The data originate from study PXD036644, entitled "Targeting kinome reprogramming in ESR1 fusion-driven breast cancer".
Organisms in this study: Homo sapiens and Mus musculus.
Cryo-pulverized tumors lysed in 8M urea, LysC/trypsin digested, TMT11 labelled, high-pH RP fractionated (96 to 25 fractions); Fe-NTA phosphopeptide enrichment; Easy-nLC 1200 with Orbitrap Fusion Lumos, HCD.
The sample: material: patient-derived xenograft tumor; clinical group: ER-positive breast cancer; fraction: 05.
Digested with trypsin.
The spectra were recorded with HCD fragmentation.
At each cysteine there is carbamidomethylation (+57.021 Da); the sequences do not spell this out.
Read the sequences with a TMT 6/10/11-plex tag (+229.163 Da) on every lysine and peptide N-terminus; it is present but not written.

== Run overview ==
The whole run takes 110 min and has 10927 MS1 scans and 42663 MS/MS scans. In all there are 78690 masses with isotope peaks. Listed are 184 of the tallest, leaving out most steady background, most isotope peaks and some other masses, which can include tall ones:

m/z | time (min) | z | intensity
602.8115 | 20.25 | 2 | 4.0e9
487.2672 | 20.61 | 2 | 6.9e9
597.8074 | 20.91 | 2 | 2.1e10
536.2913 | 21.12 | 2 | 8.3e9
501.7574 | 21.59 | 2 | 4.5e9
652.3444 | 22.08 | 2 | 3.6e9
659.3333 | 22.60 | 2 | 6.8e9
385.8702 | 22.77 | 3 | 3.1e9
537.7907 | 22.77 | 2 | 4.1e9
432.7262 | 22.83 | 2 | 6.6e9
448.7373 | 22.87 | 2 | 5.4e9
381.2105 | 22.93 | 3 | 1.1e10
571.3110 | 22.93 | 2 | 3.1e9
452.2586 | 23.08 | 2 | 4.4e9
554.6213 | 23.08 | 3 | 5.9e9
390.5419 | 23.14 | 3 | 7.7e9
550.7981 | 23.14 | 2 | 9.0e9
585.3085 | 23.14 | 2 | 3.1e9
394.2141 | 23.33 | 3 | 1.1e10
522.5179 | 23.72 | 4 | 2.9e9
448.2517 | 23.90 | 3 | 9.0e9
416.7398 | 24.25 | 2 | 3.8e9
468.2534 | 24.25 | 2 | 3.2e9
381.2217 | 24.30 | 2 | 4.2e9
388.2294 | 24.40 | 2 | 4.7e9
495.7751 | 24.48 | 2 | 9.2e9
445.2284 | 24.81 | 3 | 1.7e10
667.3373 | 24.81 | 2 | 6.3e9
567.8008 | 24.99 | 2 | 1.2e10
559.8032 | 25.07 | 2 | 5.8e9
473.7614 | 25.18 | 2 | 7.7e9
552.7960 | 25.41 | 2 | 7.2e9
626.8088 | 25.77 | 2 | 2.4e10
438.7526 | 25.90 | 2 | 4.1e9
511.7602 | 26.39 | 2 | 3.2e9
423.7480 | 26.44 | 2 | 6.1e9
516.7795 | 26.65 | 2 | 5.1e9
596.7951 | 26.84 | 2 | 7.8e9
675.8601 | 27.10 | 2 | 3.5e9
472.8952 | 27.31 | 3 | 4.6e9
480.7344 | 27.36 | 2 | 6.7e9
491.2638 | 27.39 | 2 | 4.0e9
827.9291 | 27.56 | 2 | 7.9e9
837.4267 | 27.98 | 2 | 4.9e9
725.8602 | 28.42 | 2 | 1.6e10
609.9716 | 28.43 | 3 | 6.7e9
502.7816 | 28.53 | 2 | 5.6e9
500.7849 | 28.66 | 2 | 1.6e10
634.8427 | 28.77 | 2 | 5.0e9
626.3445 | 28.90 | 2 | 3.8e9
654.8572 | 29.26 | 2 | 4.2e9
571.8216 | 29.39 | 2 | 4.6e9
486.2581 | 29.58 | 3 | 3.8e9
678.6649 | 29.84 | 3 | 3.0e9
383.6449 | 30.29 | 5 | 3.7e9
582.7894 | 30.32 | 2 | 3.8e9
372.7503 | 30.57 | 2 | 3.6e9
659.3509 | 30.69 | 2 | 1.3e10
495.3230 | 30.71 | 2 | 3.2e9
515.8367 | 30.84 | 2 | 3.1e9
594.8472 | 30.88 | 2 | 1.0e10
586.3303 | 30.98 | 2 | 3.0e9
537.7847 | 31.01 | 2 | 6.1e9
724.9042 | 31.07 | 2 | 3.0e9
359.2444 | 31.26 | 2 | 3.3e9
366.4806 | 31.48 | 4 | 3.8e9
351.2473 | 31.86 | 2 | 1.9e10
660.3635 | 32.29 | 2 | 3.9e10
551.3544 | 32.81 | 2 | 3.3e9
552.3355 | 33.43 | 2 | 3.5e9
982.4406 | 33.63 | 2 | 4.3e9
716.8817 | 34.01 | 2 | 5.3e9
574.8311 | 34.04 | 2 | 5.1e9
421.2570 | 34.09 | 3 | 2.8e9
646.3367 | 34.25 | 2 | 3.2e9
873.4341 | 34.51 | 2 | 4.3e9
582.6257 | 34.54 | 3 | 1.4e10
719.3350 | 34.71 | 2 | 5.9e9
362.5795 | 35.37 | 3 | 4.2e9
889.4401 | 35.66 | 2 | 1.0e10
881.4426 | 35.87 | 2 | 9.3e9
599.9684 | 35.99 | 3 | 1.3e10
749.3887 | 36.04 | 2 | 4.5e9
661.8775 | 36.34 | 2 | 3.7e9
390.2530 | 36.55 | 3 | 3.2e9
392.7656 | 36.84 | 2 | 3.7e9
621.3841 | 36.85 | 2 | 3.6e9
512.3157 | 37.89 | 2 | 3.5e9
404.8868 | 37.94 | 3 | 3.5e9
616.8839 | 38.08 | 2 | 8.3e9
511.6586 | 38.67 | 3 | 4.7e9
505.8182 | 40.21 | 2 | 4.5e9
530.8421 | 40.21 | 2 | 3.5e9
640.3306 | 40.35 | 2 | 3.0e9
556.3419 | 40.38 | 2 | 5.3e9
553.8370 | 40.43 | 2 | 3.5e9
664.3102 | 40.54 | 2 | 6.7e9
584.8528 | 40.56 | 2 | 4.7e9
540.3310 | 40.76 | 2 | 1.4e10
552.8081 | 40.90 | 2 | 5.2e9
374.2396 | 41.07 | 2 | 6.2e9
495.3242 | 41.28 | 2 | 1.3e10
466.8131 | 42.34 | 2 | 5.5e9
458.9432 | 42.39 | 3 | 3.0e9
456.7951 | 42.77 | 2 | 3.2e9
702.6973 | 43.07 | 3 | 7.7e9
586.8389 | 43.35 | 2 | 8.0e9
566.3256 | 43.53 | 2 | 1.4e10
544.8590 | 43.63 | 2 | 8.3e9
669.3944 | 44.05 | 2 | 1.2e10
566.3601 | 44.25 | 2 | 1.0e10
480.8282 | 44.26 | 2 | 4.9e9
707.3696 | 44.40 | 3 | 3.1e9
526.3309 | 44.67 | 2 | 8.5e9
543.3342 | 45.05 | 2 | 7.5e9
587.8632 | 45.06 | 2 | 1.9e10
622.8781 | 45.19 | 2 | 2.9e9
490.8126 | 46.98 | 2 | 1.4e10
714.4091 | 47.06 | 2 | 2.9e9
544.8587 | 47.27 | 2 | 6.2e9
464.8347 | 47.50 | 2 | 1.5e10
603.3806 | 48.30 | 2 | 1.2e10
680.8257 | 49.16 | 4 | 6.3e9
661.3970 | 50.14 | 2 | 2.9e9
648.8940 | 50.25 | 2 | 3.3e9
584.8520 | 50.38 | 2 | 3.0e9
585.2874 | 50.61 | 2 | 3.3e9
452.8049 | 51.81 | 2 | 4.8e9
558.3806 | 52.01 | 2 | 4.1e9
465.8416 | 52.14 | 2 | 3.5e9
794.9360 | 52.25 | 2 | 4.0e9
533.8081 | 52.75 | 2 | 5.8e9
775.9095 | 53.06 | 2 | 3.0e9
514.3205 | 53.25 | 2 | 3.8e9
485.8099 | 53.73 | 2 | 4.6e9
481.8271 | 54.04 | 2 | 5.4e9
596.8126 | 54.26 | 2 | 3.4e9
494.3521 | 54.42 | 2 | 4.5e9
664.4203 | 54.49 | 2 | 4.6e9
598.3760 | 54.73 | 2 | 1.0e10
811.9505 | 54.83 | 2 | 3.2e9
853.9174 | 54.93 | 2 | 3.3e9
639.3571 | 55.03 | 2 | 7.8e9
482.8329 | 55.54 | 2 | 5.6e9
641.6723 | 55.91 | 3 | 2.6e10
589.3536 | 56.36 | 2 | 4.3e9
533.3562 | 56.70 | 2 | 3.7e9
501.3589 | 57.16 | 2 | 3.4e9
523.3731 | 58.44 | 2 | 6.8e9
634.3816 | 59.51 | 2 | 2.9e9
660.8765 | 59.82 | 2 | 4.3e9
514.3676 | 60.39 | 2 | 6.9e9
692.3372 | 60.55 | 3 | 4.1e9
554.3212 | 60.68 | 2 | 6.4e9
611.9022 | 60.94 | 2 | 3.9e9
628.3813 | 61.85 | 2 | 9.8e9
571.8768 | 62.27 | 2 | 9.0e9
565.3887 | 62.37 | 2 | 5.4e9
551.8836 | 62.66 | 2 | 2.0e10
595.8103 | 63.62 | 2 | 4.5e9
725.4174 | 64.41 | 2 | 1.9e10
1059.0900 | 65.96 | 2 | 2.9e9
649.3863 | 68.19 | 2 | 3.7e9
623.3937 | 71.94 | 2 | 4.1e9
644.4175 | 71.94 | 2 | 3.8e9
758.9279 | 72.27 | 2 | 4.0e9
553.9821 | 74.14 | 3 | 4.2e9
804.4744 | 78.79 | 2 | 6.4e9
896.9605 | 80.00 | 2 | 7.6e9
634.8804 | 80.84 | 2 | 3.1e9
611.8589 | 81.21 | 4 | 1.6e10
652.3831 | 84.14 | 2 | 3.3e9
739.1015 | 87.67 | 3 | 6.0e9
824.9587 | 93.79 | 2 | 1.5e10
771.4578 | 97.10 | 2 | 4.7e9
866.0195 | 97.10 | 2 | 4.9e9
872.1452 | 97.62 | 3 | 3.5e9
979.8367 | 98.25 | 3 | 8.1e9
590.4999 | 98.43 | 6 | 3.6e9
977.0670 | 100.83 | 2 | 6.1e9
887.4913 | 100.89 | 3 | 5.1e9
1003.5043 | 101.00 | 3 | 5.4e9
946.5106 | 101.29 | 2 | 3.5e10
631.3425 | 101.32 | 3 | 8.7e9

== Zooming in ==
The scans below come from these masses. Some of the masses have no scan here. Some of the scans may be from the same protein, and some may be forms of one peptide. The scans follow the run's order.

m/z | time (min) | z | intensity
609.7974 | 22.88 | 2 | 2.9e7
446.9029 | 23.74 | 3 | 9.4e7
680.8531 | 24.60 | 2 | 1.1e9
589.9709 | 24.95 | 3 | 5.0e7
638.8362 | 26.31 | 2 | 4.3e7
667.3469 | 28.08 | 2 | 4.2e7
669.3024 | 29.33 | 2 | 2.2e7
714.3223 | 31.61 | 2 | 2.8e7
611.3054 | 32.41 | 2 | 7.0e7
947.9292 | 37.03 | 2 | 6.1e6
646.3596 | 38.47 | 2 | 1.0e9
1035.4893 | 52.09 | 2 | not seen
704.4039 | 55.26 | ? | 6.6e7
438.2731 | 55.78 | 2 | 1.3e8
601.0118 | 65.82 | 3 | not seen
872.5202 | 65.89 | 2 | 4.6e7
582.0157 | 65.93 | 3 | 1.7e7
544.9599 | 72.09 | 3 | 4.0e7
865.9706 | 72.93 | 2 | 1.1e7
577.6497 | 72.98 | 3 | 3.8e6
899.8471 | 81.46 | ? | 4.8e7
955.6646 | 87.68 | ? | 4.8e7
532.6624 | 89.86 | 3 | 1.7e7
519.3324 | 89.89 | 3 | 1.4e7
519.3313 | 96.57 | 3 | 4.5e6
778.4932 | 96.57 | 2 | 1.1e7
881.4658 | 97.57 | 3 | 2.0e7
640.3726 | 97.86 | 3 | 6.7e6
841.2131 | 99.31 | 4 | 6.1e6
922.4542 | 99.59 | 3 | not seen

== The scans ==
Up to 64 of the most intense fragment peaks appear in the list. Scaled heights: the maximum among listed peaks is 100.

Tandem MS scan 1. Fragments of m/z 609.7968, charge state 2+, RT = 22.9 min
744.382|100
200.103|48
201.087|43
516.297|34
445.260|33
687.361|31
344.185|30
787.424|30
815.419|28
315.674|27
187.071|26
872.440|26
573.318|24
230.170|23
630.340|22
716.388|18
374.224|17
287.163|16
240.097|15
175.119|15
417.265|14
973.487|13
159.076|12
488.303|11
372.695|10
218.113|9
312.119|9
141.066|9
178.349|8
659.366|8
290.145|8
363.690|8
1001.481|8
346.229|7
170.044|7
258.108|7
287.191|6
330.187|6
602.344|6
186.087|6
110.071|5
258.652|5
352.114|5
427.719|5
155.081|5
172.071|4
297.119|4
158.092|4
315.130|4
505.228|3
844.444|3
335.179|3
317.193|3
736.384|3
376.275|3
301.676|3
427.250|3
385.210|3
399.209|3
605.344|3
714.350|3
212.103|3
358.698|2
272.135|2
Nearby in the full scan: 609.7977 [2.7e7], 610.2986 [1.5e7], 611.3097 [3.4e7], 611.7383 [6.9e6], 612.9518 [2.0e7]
Best match: GSAAGGGGAGEQA, 0.99
Explained peaks: {"141.066": "internal-SA-H2O", "159.076": "internal-SA", "172.071": "internal-GGG", "186.087": "internal-AGG", "187.071": "internal-GE", "200.103": "y2-H2O", "201.087": "y2-NH3", "218.113": "y2", "230.170": "whole tag", "240.097": "internal-EQ-H2O", "258.108": "internal-EQ", "287.191": "b1", "297.119": "internal-GEQ-H2O", "315.130": "internal-GEQ", "346.229": "a2", "374.224": "b2", "417.265": "a3", "427.250": "b3-H2O", "445.260": "b3", "488.303": "a4", "516.297": "b4", "573.318": "b5", "602.344": "a6", "630.340": "b6", "659.366": "a7", "687.361": "b7", "716.388": "a8", "744.382": "b8", "787.424": "a9", "815.419": "b9", "844.444": "a10", "872.440": "b10", "973.487": "a11", "1001.481": "b11"}

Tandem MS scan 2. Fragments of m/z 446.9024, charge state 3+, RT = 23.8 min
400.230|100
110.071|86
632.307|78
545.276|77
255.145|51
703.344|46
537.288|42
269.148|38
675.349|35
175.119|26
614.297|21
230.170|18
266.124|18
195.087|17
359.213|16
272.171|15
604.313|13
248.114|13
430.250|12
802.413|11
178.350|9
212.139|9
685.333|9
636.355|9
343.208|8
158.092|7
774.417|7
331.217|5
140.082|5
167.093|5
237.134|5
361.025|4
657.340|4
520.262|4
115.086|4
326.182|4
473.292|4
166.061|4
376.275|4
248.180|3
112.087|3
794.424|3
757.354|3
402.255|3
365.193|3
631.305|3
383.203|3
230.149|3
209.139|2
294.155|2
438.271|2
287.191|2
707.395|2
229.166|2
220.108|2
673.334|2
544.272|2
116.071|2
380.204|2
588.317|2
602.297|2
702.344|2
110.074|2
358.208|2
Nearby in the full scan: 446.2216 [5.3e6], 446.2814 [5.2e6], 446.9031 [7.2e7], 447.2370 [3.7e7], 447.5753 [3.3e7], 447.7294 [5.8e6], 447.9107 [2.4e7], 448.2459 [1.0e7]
Best match: EADSAVHGAPR, 0.99
Explained peaks: {"110.071": "immonium H", "112.087": "immonium R-NH3", "158.092": "y1-NH3", "167.093": "internal-HG-CO", "175.119": "y1", "195.087": "internal-HG", "209.139": "internal-VH-CO", "230.170": "whole tag", "237.134": "internal-VH", "255.145": "y2-NH3", "266.124": "internal-HGA", "269.148": "y5++", "272.171": "y2", "294.155": "internal-VHG", "326.182": "y3-NH3", "331.217": "a1", "343.208": "y3", "359.213": "b1", "365.193": "internal-AVHG", "383.203": "y4-NH3", "400.230": "y4", "402.255": "a2", "430.250": "b2", "520.262": "y5-NH3", "537.288": "y5", "545.276": "b3", "604.313": "a4", "614.297": "b4-H2O", "632.307": "b4", "636.355": "y6", "675.349": "a5", "685.333": "b5-H2O", "703.344": "b5", "707.395": "y7", "774.417": "a6", "794.424": "y8", "802.413": "b6"}

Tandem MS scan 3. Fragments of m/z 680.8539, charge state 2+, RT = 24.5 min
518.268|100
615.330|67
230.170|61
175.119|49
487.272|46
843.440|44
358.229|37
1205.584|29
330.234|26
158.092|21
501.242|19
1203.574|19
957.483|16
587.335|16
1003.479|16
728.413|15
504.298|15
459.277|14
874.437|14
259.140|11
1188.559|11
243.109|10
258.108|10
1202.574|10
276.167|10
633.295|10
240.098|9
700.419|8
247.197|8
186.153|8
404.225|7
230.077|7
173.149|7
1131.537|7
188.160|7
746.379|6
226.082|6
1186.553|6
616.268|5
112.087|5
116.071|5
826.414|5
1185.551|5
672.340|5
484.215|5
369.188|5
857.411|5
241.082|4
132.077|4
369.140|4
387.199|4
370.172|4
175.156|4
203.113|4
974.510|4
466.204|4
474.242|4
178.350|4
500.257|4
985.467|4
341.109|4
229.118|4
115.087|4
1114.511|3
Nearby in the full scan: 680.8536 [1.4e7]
Best match: QEQIDNQTR, 0.99
Explained peaks: {"112.087": "immonium R-NH3", "158.092": "y1-NH3", "175.119": "y1", "229.118": "internal-ID", "230.077": "internal-DN", "230.170": "whole tag", "240.098": "internal-EQ-H2O", "243.109": "internal-NQ", "258.108": "internal-EQ", "259.140": "y2-NH3", "276.167": "y2", "330.234": "a1", "358.229": "b1", "387.199": "y3-NH3", "404.225": "y3", "459.277": "a2", "487.272": "b2", "500.257": "y4-H2O", "501.242": "y4-NH3", "518.268": "y4", "587.335": "a3", "615.330": "b3", "616.268": "y5-NH3", "633.295": "y5", "672.340": "prec-NH3++", "700.419": "a4", "728.413": "b4", "746.379": "y6", "826.414": "b5-NH3", "843.440": "b5", "857.411": "y7-NH3", "874.437": "y7", "957.483": "b6", "985.467": "y8-H2O", "1003.479": "y8"}

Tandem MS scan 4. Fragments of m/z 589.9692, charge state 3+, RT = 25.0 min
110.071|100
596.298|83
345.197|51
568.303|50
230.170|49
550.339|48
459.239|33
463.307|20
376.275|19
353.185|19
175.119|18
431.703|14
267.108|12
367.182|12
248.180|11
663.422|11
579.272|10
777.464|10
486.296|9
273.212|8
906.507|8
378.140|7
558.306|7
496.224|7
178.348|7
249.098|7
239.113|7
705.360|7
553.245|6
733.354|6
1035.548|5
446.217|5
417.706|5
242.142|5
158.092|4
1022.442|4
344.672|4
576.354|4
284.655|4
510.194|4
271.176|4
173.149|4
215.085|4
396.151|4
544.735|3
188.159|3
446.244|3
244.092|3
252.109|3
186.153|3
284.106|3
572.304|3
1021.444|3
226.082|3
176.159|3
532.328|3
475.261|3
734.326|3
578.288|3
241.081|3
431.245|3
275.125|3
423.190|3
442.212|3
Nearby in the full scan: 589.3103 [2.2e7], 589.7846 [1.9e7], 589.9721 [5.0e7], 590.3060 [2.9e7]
Best match: N[Deamidated]NHHEENISSK, 0.98
Explained peaks: {"110.071": "immonium H", "226.082": "internal-EN-H2O", "230.170": "whole tag", "239.113": "internal-HE-CO", "244.092": "internal-EN", "249.098": "internal-HE-H2O", "252.109": "internal-NH", "267.108": "internal-HE", "275.125": "internal-HH", "345.197": "b1", "367.182": "b4++", "376.275": "y1", "378.140": "internal-HEE-H2O", "396.151": "internal-HEE", "423.190": "b5-NH3++", "431.245": "a2", "431.703": "b5++", "442.212": "b2-NH3", "459.239": "b2", "463.307": "y2", "496.224": "b6++", "510.194": "internal-HEEN", "532.328": "y3-H2O", "544.735": "b7-NH3++", "550.339": "y3", "553.245": "b7++", "568.303": "a3", "578.288": "b3-H2O", "579.272": "b3-NH3", "596.298": "b3", "663.422": "y4", "705.360": "a4", "733.354": "b4", "777.464": "y5", "906.507": "y6", "1035.548": "y7"}

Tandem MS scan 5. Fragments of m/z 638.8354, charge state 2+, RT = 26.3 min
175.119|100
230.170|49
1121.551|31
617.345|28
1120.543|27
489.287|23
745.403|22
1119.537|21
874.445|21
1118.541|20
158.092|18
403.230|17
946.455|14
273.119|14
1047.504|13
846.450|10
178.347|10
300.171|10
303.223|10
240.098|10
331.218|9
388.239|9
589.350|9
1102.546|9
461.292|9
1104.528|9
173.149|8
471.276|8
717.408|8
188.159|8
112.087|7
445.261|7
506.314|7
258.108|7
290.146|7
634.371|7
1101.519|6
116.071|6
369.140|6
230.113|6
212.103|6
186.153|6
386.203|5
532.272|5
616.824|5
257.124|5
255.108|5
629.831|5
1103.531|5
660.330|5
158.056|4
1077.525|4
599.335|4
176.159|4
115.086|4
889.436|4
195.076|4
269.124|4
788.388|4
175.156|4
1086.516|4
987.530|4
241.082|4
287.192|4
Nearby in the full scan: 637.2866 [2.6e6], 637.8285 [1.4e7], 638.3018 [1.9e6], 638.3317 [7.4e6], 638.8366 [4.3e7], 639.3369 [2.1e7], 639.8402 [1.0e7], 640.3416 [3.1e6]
Best match: TGTQQELDR, 0.99
Explained peaks: {"112.087": "immonium R-NH3", "158.092": "y1-NH3", "175.119": "y1", "212.103": "internal-TQ-H2O", "230.113": "internal-TQ", "230.170": "whole tag", "240.098": "internal-QE-H2O", "257.124": "internal-QQ", "258.108": "internal-QE", "273.119": "y2-NH3", "290.146": "y2", "303.223": "a1", "331.218": "b1", "386.203": "y3-NH3", "388.239": "b2", "403.230": "y3", "461.292": "a3", "471.276": "b3-H2O", "489.287": "b3", "532.272": "y4", "589.350": "a4", "599.335": "b4-H2O", "617.345": "b4", "629.831": "prec-H2O++", "660.330": "y5", "717.408": "a5", "745.403": "b5", "788.388": "y6", "846.450": "a6", "874.445": "b6", "889.436": "y7", "946.455": "y8", "987.530": "b7"}

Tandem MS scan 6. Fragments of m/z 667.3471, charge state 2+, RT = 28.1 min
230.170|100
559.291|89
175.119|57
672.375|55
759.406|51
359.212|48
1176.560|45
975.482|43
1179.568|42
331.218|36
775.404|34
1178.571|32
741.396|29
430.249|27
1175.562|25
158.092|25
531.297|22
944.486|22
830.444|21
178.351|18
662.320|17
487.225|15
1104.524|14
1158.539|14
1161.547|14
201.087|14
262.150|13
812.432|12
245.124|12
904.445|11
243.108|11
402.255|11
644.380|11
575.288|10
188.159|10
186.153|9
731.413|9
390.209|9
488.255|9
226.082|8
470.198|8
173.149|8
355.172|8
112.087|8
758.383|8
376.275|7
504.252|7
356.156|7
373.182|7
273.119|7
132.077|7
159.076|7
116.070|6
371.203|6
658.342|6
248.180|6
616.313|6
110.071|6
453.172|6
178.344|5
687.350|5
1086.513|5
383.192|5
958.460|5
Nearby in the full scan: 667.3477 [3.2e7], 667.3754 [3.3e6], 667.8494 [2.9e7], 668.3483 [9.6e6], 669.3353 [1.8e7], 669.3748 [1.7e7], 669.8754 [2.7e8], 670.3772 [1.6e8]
Best match: EAELSANQSR, 0.99
Explained peaks: {"112.087": "immonium R-NH3", "158.092": "y1-NH3", "159.076": "internal-SA", "175.119": "y1", "201.087": "internal-AE", "230.170": "whole tag", "243.108": "internal-NQ", "245.124": "y2-NH3", "262.150": "y2", "273.119": "internal-SAN", "331.218": "a1", "359.212": "b1", "373.182": "y3-NH3", "390.209": "y3", "402.255": "a2", "430.249": "b2", "487.225": "y4-NH3", "504.252": "y4", "531.297": "a3", "559.291": "b3", "575.288": "y5", "644.380": "a4", "658.342": "prec-H2O++", "662.320": "y6", "672.375": "b4", "731.413": "a5", "741.396": "b5-H2O", "758.383": "y7-NH3", "759.406": "b5", "775.404": "y7", "812.432": "b6-H2O", "830.444": "b6", "904.445": "y8", "944.486": "b7", "958.460": "y9-NH3", "975.482": "y9"}

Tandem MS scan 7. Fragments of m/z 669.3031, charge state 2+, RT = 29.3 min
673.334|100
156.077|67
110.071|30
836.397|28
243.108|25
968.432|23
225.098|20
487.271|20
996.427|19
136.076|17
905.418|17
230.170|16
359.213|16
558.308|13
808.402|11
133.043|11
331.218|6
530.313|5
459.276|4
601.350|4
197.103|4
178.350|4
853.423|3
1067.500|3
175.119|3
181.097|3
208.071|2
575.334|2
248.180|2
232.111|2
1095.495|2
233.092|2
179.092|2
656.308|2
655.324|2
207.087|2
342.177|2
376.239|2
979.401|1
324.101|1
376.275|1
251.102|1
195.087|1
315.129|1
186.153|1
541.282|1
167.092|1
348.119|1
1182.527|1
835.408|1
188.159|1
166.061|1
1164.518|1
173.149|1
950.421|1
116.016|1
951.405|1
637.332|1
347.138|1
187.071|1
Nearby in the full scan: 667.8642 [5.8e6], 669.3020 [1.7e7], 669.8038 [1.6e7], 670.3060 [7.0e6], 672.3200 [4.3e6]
Best match: EQADYCVSH, 0.99
Explained peaks: {"110.071": "immonium H", "133.043": "immonium C(cam)", "136.076": "immonium Y", "156.077": "y1", "187.071": "internal-AD", "225.098": "y2-H2O", "230.170": "whole tag", "243.108": "y2", "315.129": "internal-QAD", "324.101": "internal-YC", "331.218": "a1", "342.177": "y3", "347.138": "internal-CVS", "359.213": "b1", "459.276": "a2", "487.271": "b2", "530.313": "a3", "541.282": "b3-NH3", "558.308": "b3", "655.324": "b4-H2O", "656.308": "b4-NH3", "673.334": "b4", "808.402": "a5", "836.397": "b5", "968.432": "a6", "979.401": "y8", "996.427": "b6", "1067.500": "a7", "1095.495": "b7", "1164.518": "b8-H2O", "1182.527": "b8"}

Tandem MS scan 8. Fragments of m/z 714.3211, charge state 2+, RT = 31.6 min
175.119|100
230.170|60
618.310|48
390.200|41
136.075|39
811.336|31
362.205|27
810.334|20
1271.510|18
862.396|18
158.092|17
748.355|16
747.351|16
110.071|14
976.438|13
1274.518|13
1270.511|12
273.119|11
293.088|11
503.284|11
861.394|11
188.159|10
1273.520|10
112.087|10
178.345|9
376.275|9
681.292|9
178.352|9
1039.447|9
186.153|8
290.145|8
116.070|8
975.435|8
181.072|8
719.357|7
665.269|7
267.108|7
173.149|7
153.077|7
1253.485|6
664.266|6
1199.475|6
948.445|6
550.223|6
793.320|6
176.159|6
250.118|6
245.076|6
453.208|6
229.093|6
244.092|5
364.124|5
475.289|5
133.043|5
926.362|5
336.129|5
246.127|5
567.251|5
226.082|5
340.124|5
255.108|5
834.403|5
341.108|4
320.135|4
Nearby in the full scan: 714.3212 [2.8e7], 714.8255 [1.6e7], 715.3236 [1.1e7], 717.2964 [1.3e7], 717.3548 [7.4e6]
Best match: CLDENNYDR, 0.99
Explained peaks: {"112.087": "immonium R-NH3", "133.043": "immonium C(cam)", "136.075": "immonium Y", "158.092": "y1-NH3", "175.119": "y1", "226.082": "internal-EN-H2O", "229.093": "internal-NN", "230.170": "whole tag", "244.092": "internal-EN", "245.076": "internal-DE", "273.119": "y2-NH3", "290.145": "y2", "362.205": "a1", "390.200": "b1", "453.208": "y3", "475.289": "a2", "503.284": "b2", "550.223": "y4-NH3", "567.251": "y4", "618.310": "b3", "664.266": "y5-NH3", "681.292": "y5", "719.357": "a4", "747.351": "b4", "810.334": "y6", "861.394": "b5", "975.435": "b6"}

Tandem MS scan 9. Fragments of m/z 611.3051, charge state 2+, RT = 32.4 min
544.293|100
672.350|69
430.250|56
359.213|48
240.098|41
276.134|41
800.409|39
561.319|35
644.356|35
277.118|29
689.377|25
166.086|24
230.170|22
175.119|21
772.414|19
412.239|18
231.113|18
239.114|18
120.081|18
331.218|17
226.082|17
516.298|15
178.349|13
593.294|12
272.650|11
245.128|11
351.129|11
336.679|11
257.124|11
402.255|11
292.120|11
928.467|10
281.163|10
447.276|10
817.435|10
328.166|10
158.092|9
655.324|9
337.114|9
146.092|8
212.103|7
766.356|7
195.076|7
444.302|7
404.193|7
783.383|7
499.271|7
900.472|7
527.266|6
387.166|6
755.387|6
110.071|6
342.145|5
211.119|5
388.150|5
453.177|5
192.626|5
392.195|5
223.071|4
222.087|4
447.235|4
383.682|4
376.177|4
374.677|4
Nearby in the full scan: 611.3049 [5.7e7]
Best match: EANQQQQF, 0.99
Explained peaks: {"120.081": "immonium F", "166.086": "y1", "230.170": "whole tag", "257.124": "internal-QQ", "276.134": "y2-H2O", "277.118": "y2-NH3", "331.218": "a1", "359.213": "b1", "402.255": "a2", "404.193": "y3-H2O", "412.239": "b2-H2O", "430.250": "b2", "516.298": "a3", "527.266": "b3-NH3", "544.293": "b3", "644.356": "a4", "655.324": "b4-NH3", "672.350": "b4", "772.414": "a5", "783.383": "b5-NH3", "800.409": "b5", "900.472": "a6", "928.467": "b6"}

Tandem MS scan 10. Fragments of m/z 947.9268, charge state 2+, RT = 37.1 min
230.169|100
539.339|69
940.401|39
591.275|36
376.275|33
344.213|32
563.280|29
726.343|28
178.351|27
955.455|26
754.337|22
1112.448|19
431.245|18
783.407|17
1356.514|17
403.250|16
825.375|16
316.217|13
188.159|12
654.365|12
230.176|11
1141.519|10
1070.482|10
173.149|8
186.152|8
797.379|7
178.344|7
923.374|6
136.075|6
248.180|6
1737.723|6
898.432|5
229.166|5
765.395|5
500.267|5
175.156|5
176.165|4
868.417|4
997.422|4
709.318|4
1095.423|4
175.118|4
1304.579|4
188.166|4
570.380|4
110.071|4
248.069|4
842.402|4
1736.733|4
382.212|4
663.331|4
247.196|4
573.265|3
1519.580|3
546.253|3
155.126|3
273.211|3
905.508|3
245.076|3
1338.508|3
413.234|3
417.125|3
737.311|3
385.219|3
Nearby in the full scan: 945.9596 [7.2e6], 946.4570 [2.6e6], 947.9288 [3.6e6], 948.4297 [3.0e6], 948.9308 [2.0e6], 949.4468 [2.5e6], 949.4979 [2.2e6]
Best match: NSCYADGDEDYK, 0.99
Explained peaks: {"136.075": "immonium Y", "230.169": "whole tag", "245.076": "internal-DE", "248.069": "internal-SC", "316.217": "a1", "344.213": "b1", "376.275": "y1", "403.250": "a2", "413.234": "b2-H2O", "417.125": "internal-DGDE", "431.245": "b2", "539.339": "y2", "563.280": "a3", "573.265": "b3-H2O", "591.275": "b3", "654.365": "y3", "726.343": "a4", "737.311": "b4-NH3", "754.337": "b4", "765.395": "y4-H2O", "783.407": "y4", "797.379": "a5", "825.375": "b5", "898.432": "y5", "923.374": "b6-NH3", "940.401": "b6", "955.455": "y6", "997.422": "b7", "1070.482": "y7", "1095.423": "b8-NH3", "1112.448": "b8", "1141.519": "y8", "1304.579": "y9", "1338.508": "b10-H2O", "1356.514": "b10", "1519.580": "b11"}

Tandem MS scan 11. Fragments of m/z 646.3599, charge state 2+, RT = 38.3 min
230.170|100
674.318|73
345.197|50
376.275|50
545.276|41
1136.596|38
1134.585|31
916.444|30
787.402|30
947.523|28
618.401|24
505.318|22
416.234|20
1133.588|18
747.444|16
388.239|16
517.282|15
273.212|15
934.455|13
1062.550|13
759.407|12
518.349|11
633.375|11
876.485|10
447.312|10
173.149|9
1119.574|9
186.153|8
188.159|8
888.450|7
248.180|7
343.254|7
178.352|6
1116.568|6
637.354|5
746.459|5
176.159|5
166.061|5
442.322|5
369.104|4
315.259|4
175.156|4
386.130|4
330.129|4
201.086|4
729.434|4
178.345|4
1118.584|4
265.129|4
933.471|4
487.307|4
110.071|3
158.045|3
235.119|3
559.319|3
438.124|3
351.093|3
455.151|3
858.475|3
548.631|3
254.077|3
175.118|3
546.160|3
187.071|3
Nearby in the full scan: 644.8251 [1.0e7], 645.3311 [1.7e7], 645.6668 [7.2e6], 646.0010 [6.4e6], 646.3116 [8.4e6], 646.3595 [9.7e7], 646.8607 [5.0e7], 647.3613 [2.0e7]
Best match: DAEELEK, 0.99
Explained peaks: {"201.086": "internal-AE", "230.170": "whole tag", "330.129": "internal-AEE", "345.197": "b1", "376.275": "y1", "388.239": "a2", "416.234": "b2", "487.307": "y2-H2O", "505.318": "y2", "517.282": "a3", "545.276": "b3", "618.401": "y3", "637.354": "prec-H2O++", "674.318": "b4", "729.434": "y4-H2O", "747.444": "y4", "759.407": "a5", "787.402": "b5", "858.475": "y5-H2O", "876.485": "y5", "888.450": "a6", "916.444": "b6", "947.523": "y6"}

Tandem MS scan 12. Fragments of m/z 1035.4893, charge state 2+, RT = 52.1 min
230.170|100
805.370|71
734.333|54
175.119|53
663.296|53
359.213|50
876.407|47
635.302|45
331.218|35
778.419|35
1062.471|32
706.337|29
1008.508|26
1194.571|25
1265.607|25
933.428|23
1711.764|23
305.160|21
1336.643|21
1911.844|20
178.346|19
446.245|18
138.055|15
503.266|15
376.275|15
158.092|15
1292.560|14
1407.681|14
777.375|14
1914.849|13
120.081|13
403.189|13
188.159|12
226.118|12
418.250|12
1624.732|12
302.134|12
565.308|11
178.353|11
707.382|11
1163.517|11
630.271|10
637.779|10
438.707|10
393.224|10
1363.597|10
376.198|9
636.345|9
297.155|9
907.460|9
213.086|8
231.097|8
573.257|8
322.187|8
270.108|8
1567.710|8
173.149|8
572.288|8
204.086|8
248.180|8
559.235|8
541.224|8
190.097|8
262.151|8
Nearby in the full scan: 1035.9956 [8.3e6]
Best match: ESGCAAAGETEAAAATAFR, 0.99
Explained peaks: {"120.081": "immonium F", "158.092": "y1-NH3", "175.119": "y1", "213.086": "internal-ET-H2O", "230.170": "whole tag", "231.097": "internal-ET", "302.134": "internal-TEA", "305.160": "y2-NH3", "322.187": "y2", "331.218": "a1", "359.213": "b1", "376.198": "y3-NH3", "393.224": "y3", "418.250": "a2", "446.245": "b2", "503.266": "b3", "565.308": "y5", "635.302": "a4", "636.345": "y6", "663.296": "b4", "706.337": "a5", "707.382": "y7", "734.333": "b5", "777.375": "a6", "778.419": "y8", "805.370": "b6", "876.407": "b7", "907.460": "y9", "933.428": "b8", "1008.508": "y10", "1062.471": "b9", "1163.517": "b10", "1194.571": "y12", "1265.607": "y13", "1292.560": "b11", "1336.643": "y14", "1363.597": "b12", "1407.681": "y15", "1567.710": "y16", "1624.732": "y17", "1711.764": "y18"}

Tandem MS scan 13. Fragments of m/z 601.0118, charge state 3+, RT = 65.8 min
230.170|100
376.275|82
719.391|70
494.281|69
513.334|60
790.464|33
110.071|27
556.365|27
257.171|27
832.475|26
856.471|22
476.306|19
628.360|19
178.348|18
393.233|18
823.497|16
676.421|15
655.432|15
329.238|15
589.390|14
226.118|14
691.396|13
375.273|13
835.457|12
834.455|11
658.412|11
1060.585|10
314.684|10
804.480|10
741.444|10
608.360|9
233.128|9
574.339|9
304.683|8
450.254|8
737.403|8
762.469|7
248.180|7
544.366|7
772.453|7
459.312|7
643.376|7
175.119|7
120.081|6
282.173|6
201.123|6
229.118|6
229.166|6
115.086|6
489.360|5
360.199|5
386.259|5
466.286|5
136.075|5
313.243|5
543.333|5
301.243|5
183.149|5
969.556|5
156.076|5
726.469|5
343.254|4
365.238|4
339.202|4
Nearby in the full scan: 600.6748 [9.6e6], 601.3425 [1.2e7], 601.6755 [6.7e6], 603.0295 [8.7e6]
Best match: YTPQLIDLDHK, 0.99
Explained peaks: {"110.071": "immonium H", "136.075": "immonium Y", "201.123": "internal-ID-CO", "226.118": "internal-PQ", "229.118": "internal-ID", "230.170": "whole tag", "257.171": "y2++", "314.684": "y3++", "339.202": "internal-PQL", "365.238": "a1", "376.275": "y1", "393.233": "b1", "466.286": "a2", "494.281": "b2", "513.334": "y2", "628.360": "y3", "691.396": "a4", "719.391": "b4", "741.444": "y4", "804.480": "a5", "832.475": "b5", "856.471": "y5", "969.556": "y6", "1060.585": "b7"}

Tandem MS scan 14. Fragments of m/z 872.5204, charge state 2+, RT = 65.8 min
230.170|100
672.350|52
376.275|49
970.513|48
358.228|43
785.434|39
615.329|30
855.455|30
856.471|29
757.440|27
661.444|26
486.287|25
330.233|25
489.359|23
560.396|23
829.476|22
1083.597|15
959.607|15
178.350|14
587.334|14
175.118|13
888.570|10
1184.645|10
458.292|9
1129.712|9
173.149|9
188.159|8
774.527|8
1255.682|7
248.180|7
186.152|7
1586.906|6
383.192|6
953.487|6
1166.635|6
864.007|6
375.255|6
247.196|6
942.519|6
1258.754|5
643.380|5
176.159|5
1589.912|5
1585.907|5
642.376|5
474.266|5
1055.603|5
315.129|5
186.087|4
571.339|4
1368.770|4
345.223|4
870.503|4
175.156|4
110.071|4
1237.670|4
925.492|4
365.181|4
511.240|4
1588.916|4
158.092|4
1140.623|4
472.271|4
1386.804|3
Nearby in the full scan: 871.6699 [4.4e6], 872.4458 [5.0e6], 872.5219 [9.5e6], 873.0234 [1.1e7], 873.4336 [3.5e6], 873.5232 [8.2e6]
Best match: QQEGIANITALK, 0.99
Explained peaks: {"158.092": "internal-AN-CO", "186.087": "internal-AN", "230.170": "whole tag", "315.129": "internal-QEG", "330.233": "a1", "358.228": "b1", "376.275": "y1", "458.292": "a2", "486.287": "b2", "489.359": "y2", "560.396": "y3", "587.334": "a3", "615.329": "b3", "661.444": "y4", "672.350": "b4", "757.440": "a5", "774.527": "y5", "785.434": "b5", "856.471": "b6", "864.007": "prec-NH3++", "888.570": "y6", "942.519": "a7", "953.487": "b7-NH3", "959.607": "y7", "970.513": "b7", "1055.603": "a8", "1083.597": "b8", "1129.712": "y9", "1166.635": "b9-H2O", "1184.645": "b9", "1237.670": "b10-H2O", "1255.682": "b10", "1258.754": "y10", "1368.770": "b11", "1386.804": "y11"}

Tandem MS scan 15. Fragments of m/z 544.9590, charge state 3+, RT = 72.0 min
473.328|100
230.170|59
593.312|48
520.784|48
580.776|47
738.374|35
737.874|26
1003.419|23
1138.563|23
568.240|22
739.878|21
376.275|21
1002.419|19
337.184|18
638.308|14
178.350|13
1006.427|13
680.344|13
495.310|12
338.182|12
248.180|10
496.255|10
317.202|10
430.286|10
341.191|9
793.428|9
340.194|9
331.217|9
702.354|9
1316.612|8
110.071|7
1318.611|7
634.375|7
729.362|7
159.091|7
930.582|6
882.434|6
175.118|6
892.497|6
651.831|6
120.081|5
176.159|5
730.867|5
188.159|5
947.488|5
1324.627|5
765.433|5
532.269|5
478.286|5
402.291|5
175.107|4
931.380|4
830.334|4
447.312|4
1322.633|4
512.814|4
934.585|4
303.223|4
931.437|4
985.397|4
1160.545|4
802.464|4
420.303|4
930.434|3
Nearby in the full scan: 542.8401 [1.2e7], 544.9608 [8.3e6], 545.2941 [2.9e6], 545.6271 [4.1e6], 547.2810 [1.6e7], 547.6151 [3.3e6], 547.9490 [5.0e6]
Best match: TFDSIVMDPK plus a sodium ion in place of a proton (+21.982 Da), site not determined, 0.90
Explained peaks: {"120.081": "immonium F", "230.170": "whole tag", "303.223": "a1", "331.217": "b1", "376.275": "y1", "473.328": "y2", "478.286": "b2", "520.784": "y7++", "593.312": "b3", "651.831": "y9++", "680.344": "b4", "765.433": "a5", "793.428": "b5", "892.497": "b6", "1138.563": "y8-NH3", "1160.545": "b8"}

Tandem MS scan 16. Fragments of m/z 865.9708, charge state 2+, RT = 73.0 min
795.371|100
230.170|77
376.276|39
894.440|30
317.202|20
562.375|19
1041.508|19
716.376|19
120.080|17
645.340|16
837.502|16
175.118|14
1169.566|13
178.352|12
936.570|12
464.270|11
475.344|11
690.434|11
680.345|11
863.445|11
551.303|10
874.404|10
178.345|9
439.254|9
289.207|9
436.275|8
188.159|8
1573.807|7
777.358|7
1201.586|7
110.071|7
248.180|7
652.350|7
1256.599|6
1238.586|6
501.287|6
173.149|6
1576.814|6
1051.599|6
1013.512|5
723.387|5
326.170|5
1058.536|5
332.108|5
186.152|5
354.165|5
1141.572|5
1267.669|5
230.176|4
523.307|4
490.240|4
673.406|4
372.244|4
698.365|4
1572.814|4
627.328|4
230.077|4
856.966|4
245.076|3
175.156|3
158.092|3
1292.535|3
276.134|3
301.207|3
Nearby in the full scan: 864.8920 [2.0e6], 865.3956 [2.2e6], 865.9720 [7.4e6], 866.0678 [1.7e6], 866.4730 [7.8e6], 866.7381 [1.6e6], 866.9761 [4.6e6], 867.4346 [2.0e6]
Best match: SFSEDVFQSVK, 0.99
Explained peaks: {"120.080": "immonium F", "230.170": "whole tag", "245.076": "internal-ED", "276.134": "internal-FQ", "289.207": "a1", "317.202": "b1", "332.108": "internal-SED", "376.276": "y1", "436.275": "a2", "464.270": "b2", "475.344": "y2", "523.307": "a3", "551.303": "b3", "562.375": "y3", "652.350": "a4", "673.406": "y4-NH3", "680.345": "b4", "690.434": "y4", "777.358": "b5-H2O", "795.371": "b5", "837.502": "y5", "856.966": "prec-H2O++", "894.440": "b6", "936.570": "y6", "1013.512": "a7", "1041.508": "b7", "1051.599": "y7", "1141.572": "a8", "1169.566": "b8", "1238.586": "b9-H2O", "1256.599": "b9", "1267.669": "y9"}

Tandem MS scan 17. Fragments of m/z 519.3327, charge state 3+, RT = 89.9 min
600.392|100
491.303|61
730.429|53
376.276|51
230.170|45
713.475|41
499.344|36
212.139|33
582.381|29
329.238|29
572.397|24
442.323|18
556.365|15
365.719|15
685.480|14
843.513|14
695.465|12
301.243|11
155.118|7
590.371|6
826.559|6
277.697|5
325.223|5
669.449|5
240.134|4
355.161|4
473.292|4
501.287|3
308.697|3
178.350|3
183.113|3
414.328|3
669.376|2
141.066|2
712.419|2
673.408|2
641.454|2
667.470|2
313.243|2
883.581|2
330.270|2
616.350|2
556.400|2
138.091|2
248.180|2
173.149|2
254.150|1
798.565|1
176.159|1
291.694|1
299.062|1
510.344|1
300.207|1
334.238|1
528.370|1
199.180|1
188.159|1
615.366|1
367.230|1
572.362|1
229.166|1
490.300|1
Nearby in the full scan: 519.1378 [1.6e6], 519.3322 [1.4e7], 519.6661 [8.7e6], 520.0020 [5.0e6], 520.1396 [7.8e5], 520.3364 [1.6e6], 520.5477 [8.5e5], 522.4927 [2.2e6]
Best match: VIGTLLGT[Dehydrated]VDK, 0.90
Explained peaks: {"141.066": "internal-GT[Dehydrated]", "155.118": "internal-T[Dehydrated]V-CO", "183.113": "internal-T[Dehydrated]V", "230.170": "whole tag", "240.134": "internal-GT[Dehydrated]V", "254.150": "internal-LGT[Dehydrated]", "301.243": "a1", "329.238": "b1", "355.161": "internal-GT[Dehydrated]VD", "365.719": "y5++", "376.276": "y1", "414.328": "a2", "442.323": "b2", "473.292": "y2-H2O", "491.303": "y2", "499.344": "b3", "572.362": "y3-H2O", "572.397": "a4", "582.381": "b4-H2O", "590.371": "y3", "600.392": "b4", "673.408": "y4", "685.480": "a5", "695.465": "b5-H2O", "712.419": "y5-H2O", "713.475": "b5", "730.429": "y5", "798.565": "a6", "826.559": "b6", "843.513": "y6", "883.581": "b7"}

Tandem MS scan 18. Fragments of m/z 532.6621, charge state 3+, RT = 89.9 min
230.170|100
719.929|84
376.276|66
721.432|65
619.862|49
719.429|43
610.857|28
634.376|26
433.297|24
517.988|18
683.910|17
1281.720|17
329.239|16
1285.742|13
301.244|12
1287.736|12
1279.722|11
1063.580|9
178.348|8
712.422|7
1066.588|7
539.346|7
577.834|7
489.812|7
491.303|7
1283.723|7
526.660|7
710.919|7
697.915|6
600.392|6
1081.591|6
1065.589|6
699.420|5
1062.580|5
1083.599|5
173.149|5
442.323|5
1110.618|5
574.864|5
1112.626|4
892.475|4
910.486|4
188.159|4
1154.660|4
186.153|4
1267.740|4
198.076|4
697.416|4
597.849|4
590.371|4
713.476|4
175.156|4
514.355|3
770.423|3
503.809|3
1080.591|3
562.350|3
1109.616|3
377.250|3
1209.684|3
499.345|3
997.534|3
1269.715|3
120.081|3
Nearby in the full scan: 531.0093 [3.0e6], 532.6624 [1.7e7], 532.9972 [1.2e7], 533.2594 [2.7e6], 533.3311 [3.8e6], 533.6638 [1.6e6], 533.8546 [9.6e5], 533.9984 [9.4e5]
Best match: none found

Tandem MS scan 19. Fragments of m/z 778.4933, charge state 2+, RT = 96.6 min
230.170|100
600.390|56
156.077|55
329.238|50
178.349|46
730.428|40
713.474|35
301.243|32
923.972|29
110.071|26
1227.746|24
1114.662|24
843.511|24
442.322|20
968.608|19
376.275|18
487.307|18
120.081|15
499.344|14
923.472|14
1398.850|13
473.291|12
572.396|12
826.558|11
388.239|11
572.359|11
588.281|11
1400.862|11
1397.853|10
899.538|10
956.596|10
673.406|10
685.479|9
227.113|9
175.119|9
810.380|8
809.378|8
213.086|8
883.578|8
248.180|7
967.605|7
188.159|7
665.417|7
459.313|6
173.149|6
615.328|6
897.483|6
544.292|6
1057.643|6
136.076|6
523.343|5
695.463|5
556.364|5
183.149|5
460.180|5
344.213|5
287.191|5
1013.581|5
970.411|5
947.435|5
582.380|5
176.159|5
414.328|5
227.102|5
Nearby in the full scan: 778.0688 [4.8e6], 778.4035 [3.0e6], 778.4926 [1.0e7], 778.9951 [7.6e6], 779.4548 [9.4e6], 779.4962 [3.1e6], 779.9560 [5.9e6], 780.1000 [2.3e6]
Same neutral mass as scan 17, in a different charge state, but 7 min later. A modification may sit on another residue here, which would move the fragments between the two sites. Recurring here: scan 17's b4, b5, b6, b7, y1, y4, y5 and y6.
Best match: VIGTLLGTVD[Dehydrated]K, 0.90
Explained peaks: {"230.170": "whole tag", "301.243": "a1", "329.238": "b1", "376.275": "y1", "414.328": "a2", "442.322": "b2", "473.291": "y2", "499.344": "b3", "572.359": "y3", "572.396": "a4", "582.380": "b4-H2O", "600.390": "b4", "673.406": "y4", "685.479": "a5", "695.463": "b5-H2O", "713.474": "b5", "730.428": "y5", "826.558": "b6", "843.511": "y6", "883.578": "b7", "956.596": "y7", "1057.643": "y8", "1114.662": "y9", "1227.746": "y10"}

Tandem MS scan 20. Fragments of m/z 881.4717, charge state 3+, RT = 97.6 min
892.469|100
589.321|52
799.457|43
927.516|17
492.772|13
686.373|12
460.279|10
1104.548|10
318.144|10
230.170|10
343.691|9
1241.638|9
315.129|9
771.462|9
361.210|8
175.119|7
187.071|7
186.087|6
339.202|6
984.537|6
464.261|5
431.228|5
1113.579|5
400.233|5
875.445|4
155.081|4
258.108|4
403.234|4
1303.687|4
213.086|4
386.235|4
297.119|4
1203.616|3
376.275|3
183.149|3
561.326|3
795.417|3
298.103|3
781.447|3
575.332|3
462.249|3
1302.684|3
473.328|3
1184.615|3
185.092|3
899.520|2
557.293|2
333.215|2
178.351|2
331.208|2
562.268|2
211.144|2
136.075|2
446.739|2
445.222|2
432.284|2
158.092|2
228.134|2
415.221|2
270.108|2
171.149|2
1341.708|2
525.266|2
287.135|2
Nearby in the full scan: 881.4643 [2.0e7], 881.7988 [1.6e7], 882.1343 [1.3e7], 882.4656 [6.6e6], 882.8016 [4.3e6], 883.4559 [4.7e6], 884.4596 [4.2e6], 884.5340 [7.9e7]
Best match: MVEPIQGEAGVVVPDPGYLMGVR, 0.90
Explained peaks: {"136.075": "immonium Y", "155.081": "internal-PG", "158.092": "y1-NH3", "175.119": "y1", "183.149": "internal-PI-CO", "185.092": "internal-PD-CO", "186.087": "internal-QG", "187.071": "internal-GE", "211.144": "internal-PI", "213.086": "internal-PD", "228.134": "internal-AGV", "230.170": "whole tag", "258.108": "internal-GEA", "270.108": "internal-DPG", "297.119": "internal-QGE-H2O", "315.129": "internal-QGE", "318.144": "internal-PGY", "331.208": "y3", "333.215": "a1", "339.202": "internal-PIQ", "361.210": "b1", "431.228": "internal-PGYL", "432.284": "a2", "445.222": "y4-NH3", "446.739": "y8++", "460.279": "b2", "462.249": "y4", "525.266": "internal-PIQGE", "561.326": "a3", "562.268": "internal-PGYLM", "575.332": "y5", "589.321": "b3", "686.373": "b4", "771.462": "a5", "781.447": "b5-H2O", "795.417": "y7", "799.457": "b5", "875.445": "y8-NH3", "892.469": "y8", "899.520": "a6", "927.516": "b6", "984.537": "b7", "1104.548": "y10", "1113.579": "b8", "1184.615": "b9", "1203.616": "y11", "1241.638": "b10", "1302.684": "y12", "1303.687": "y12 iso1"}

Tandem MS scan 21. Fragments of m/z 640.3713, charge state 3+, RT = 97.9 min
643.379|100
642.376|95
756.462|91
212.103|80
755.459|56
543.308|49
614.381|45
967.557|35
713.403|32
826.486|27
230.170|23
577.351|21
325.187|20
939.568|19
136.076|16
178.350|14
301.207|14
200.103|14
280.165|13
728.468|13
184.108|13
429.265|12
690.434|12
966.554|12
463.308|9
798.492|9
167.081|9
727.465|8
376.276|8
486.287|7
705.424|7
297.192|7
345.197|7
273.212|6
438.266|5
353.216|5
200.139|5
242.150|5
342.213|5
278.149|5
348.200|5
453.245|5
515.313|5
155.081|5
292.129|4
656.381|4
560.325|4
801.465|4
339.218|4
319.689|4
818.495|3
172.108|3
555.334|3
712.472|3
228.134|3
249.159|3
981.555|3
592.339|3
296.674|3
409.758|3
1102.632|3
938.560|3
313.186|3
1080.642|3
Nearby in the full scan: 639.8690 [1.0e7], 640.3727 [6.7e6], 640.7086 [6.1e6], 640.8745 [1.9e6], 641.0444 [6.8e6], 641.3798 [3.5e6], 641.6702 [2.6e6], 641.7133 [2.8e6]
Best match: no reliable match
Seems to contain ions of: DPLTGILYQINSK, charge 3, m/z 640.71; its peaks: y1 376.276, y2 463.308, b3 555.334, y3 577.351, b4 656.381, y4 690.434, b5 713.403, y5 818.495, b6 826.486, b7 939.568, y6 981.555, b8 1102.632

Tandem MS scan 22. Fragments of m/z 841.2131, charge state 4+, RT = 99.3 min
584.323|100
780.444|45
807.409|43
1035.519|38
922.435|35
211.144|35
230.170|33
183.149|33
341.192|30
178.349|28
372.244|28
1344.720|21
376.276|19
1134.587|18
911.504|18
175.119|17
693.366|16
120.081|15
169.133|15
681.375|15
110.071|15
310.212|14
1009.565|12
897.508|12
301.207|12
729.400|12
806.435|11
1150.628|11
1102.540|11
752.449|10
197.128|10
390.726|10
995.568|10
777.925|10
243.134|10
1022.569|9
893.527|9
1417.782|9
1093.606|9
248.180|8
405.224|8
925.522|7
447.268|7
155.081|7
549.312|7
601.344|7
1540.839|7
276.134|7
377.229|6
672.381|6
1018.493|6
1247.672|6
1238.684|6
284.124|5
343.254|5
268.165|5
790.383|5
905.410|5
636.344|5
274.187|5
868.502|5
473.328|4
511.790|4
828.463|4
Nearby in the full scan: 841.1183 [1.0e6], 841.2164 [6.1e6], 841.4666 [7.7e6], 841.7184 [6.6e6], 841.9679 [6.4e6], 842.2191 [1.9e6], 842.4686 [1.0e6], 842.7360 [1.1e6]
Best match: AAPDPVLEAGPVAHGPLPVPLVLDNGSFQVR, 0.99
Explained peaks: {"110.071": "immonium H", "120.081": "immonium F", "155.081": "internal-GP", "169.133": "internal-PV-CO", "175.119": "y1", "183.149": "internal-PL-CO", "197.128": "internal-PV", "211.144": "internal-PL", "230.170": "whole tag", "243.134": "internal-LE", "268.165": "internal-PVA", "274.187": "y2", "276.134": "internal-FQ", "284.124": "internal-APD", "301.207": "b1", "310.212": "internal-PVL", "372.244": "b2", "405.224": "internal-PVAH", "549.312": "y4", "584.323": "b4", "636.344": "y5", "681.375": "b5", "693.366": "y6", "752.449": "a6", "777.925": "b14++", "780.444": "b6", "790.383": "y7-NH3", "806.435": "b15++", "807.409": "y7", "893.527": "b7", "905.410": "y8-NH3", "911.504": "b17++", "922.435": "y8", "1009.565": "b19++", "1018.493": "y9-NH3", "1022.569": "b8", "1035.519": "y9", "1093.606": "b9", "1134.587": "y10", "1150.628": "b10", "1247.672": "b11", "1344.720": "y12", "1417.782": "b13", "1540.839": "y14"}

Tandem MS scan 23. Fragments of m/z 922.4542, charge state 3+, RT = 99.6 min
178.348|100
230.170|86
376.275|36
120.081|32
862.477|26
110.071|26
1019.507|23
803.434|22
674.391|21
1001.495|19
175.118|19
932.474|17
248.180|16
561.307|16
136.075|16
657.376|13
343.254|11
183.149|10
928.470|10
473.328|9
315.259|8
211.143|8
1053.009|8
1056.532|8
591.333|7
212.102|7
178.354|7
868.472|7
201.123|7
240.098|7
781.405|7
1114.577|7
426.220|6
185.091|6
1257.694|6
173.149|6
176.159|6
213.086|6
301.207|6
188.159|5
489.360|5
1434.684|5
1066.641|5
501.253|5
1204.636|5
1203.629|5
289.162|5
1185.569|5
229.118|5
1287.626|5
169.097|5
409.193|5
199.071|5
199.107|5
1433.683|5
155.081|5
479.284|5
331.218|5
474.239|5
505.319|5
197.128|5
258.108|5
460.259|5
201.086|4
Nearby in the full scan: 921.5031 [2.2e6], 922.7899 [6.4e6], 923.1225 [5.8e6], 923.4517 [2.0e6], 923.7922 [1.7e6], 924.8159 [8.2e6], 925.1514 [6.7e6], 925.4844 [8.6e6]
Best match: TETIEESLAEFTEQFNQLHNR, 0.99
Explained peaks: {"110.071": "immonium H", "120.081": "immonium F", "175.118": "y1", "230.170": "whole tag", "289.162": "y2", "331.218": "b1", "409.193": "y3-NH3", "426.220": "y3", "460.259": "b2", "561.307": "b3", "674.391": "b4", "781.405": "y6", "803.434": "b5", "928.470": "y7", "932.474": "b6", "1001.495": "b7-H2O", "1019.507": "b7", "1056.532": "y8", "1114.577": "b8-H2O", "1185.569": "y9", "1203.629": "b9", "1204.636": "b9 iso1", "1433.683": "y11", "1434.684": "y11 iso1"}

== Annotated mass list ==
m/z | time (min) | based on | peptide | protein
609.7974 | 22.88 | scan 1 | GSAAGGGGAGEQA | ACTR5
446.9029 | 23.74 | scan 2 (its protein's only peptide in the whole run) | EADSAVHGAPR | Mfsd1 (rests on one peptide)
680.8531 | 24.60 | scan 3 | QEQIDNQTR | SPTAN1
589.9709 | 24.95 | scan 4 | N[Deamidated]NHHEENISSK | SPTAN1
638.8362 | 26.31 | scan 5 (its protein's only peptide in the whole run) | TGTQQELDR | ZWINT (rests on one peptide)
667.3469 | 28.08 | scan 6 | EAELSANQSR | SPTAN1
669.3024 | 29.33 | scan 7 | EQADYCVSH | SPTAN1
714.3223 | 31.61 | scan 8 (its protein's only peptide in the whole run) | CLDENNYDR | CHCHD7 (rests on one peptide)
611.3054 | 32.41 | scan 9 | EANQQQQF | SPTAN1
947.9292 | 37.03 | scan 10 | NSCYADGDEDYK | AKAP11
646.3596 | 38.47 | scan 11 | DAEELEK | SPTAN1
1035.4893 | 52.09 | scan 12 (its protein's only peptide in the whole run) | ESGCAAAGETEAAAATAFR | Fam177a1 (rests on one peptide)
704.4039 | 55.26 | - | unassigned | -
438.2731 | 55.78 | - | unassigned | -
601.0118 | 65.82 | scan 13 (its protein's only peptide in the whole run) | YTPQLIDLDHK | IFT46 (rests on one peptide)
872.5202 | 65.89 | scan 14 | QQEGIANITALK | SPTAN1
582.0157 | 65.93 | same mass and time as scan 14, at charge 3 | QQEGIANITALK | SPTAN1
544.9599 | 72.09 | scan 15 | TFDSIVMDPK, carrying a sodium ion in place of a proton (+21.982 Da) at an undetermined site | PDIA4
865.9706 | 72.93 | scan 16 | SFSEDVFQSVK | AKAP11
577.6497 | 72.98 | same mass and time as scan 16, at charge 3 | SFSEDVFQSVK | AKAP11
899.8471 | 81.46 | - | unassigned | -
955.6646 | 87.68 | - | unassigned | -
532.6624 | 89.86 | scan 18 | unassigned | -
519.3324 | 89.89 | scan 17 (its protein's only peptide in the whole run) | VIGTLLGT[Dehydrated]VDK | EIF3F (rests on one peptide)
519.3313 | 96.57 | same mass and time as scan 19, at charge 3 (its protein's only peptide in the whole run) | VIGTLLGTVD[Dehydrated]K | EIF3F (rests on one peptide)
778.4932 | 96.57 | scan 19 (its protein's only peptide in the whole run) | VIGTLLGTVD[Dehydrated]K | EIF3F (rests on one peptide)
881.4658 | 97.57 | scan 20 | MVEPIQGEAGVVVPDPGYLMGVR | OAT
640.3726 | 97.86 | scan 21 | unassigned | -
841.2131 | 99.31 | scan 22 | AAPDPVLEAGPVAHGPLPVPLVLDNGSFQVR | ACTR5
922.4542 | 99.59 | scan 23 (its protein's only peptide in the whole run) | TETIEESLAEFTEQFNQLHNR | CDK18 (rests on one peptide)

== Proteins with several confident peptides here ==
- Scans 1 and 22: 2 peptides of Actin-related protein 5 (ACTR5, Q9H9F9). These scans cover residues 13-43 and 595-607 of its 607 residues.
- Scans 3, 4, 6, 7, 9, 11 and 14: 7 peptides of Spectrin alpha chain, non-erythrocytic 1 (SPTAN1, Q13813). These scans cover residues 52-58, 618-627, 676-683, 1046-1054, 1940-1950, 2029-2040 and 2436-2444 of its 2472 residues.
- Scans 10 and 16: 2 peptides of A-kinase anchor protein 11 (AKAP11, Q9UKA4). These scans cover residues 18-28 and 1288-1299 of its 1901 residues.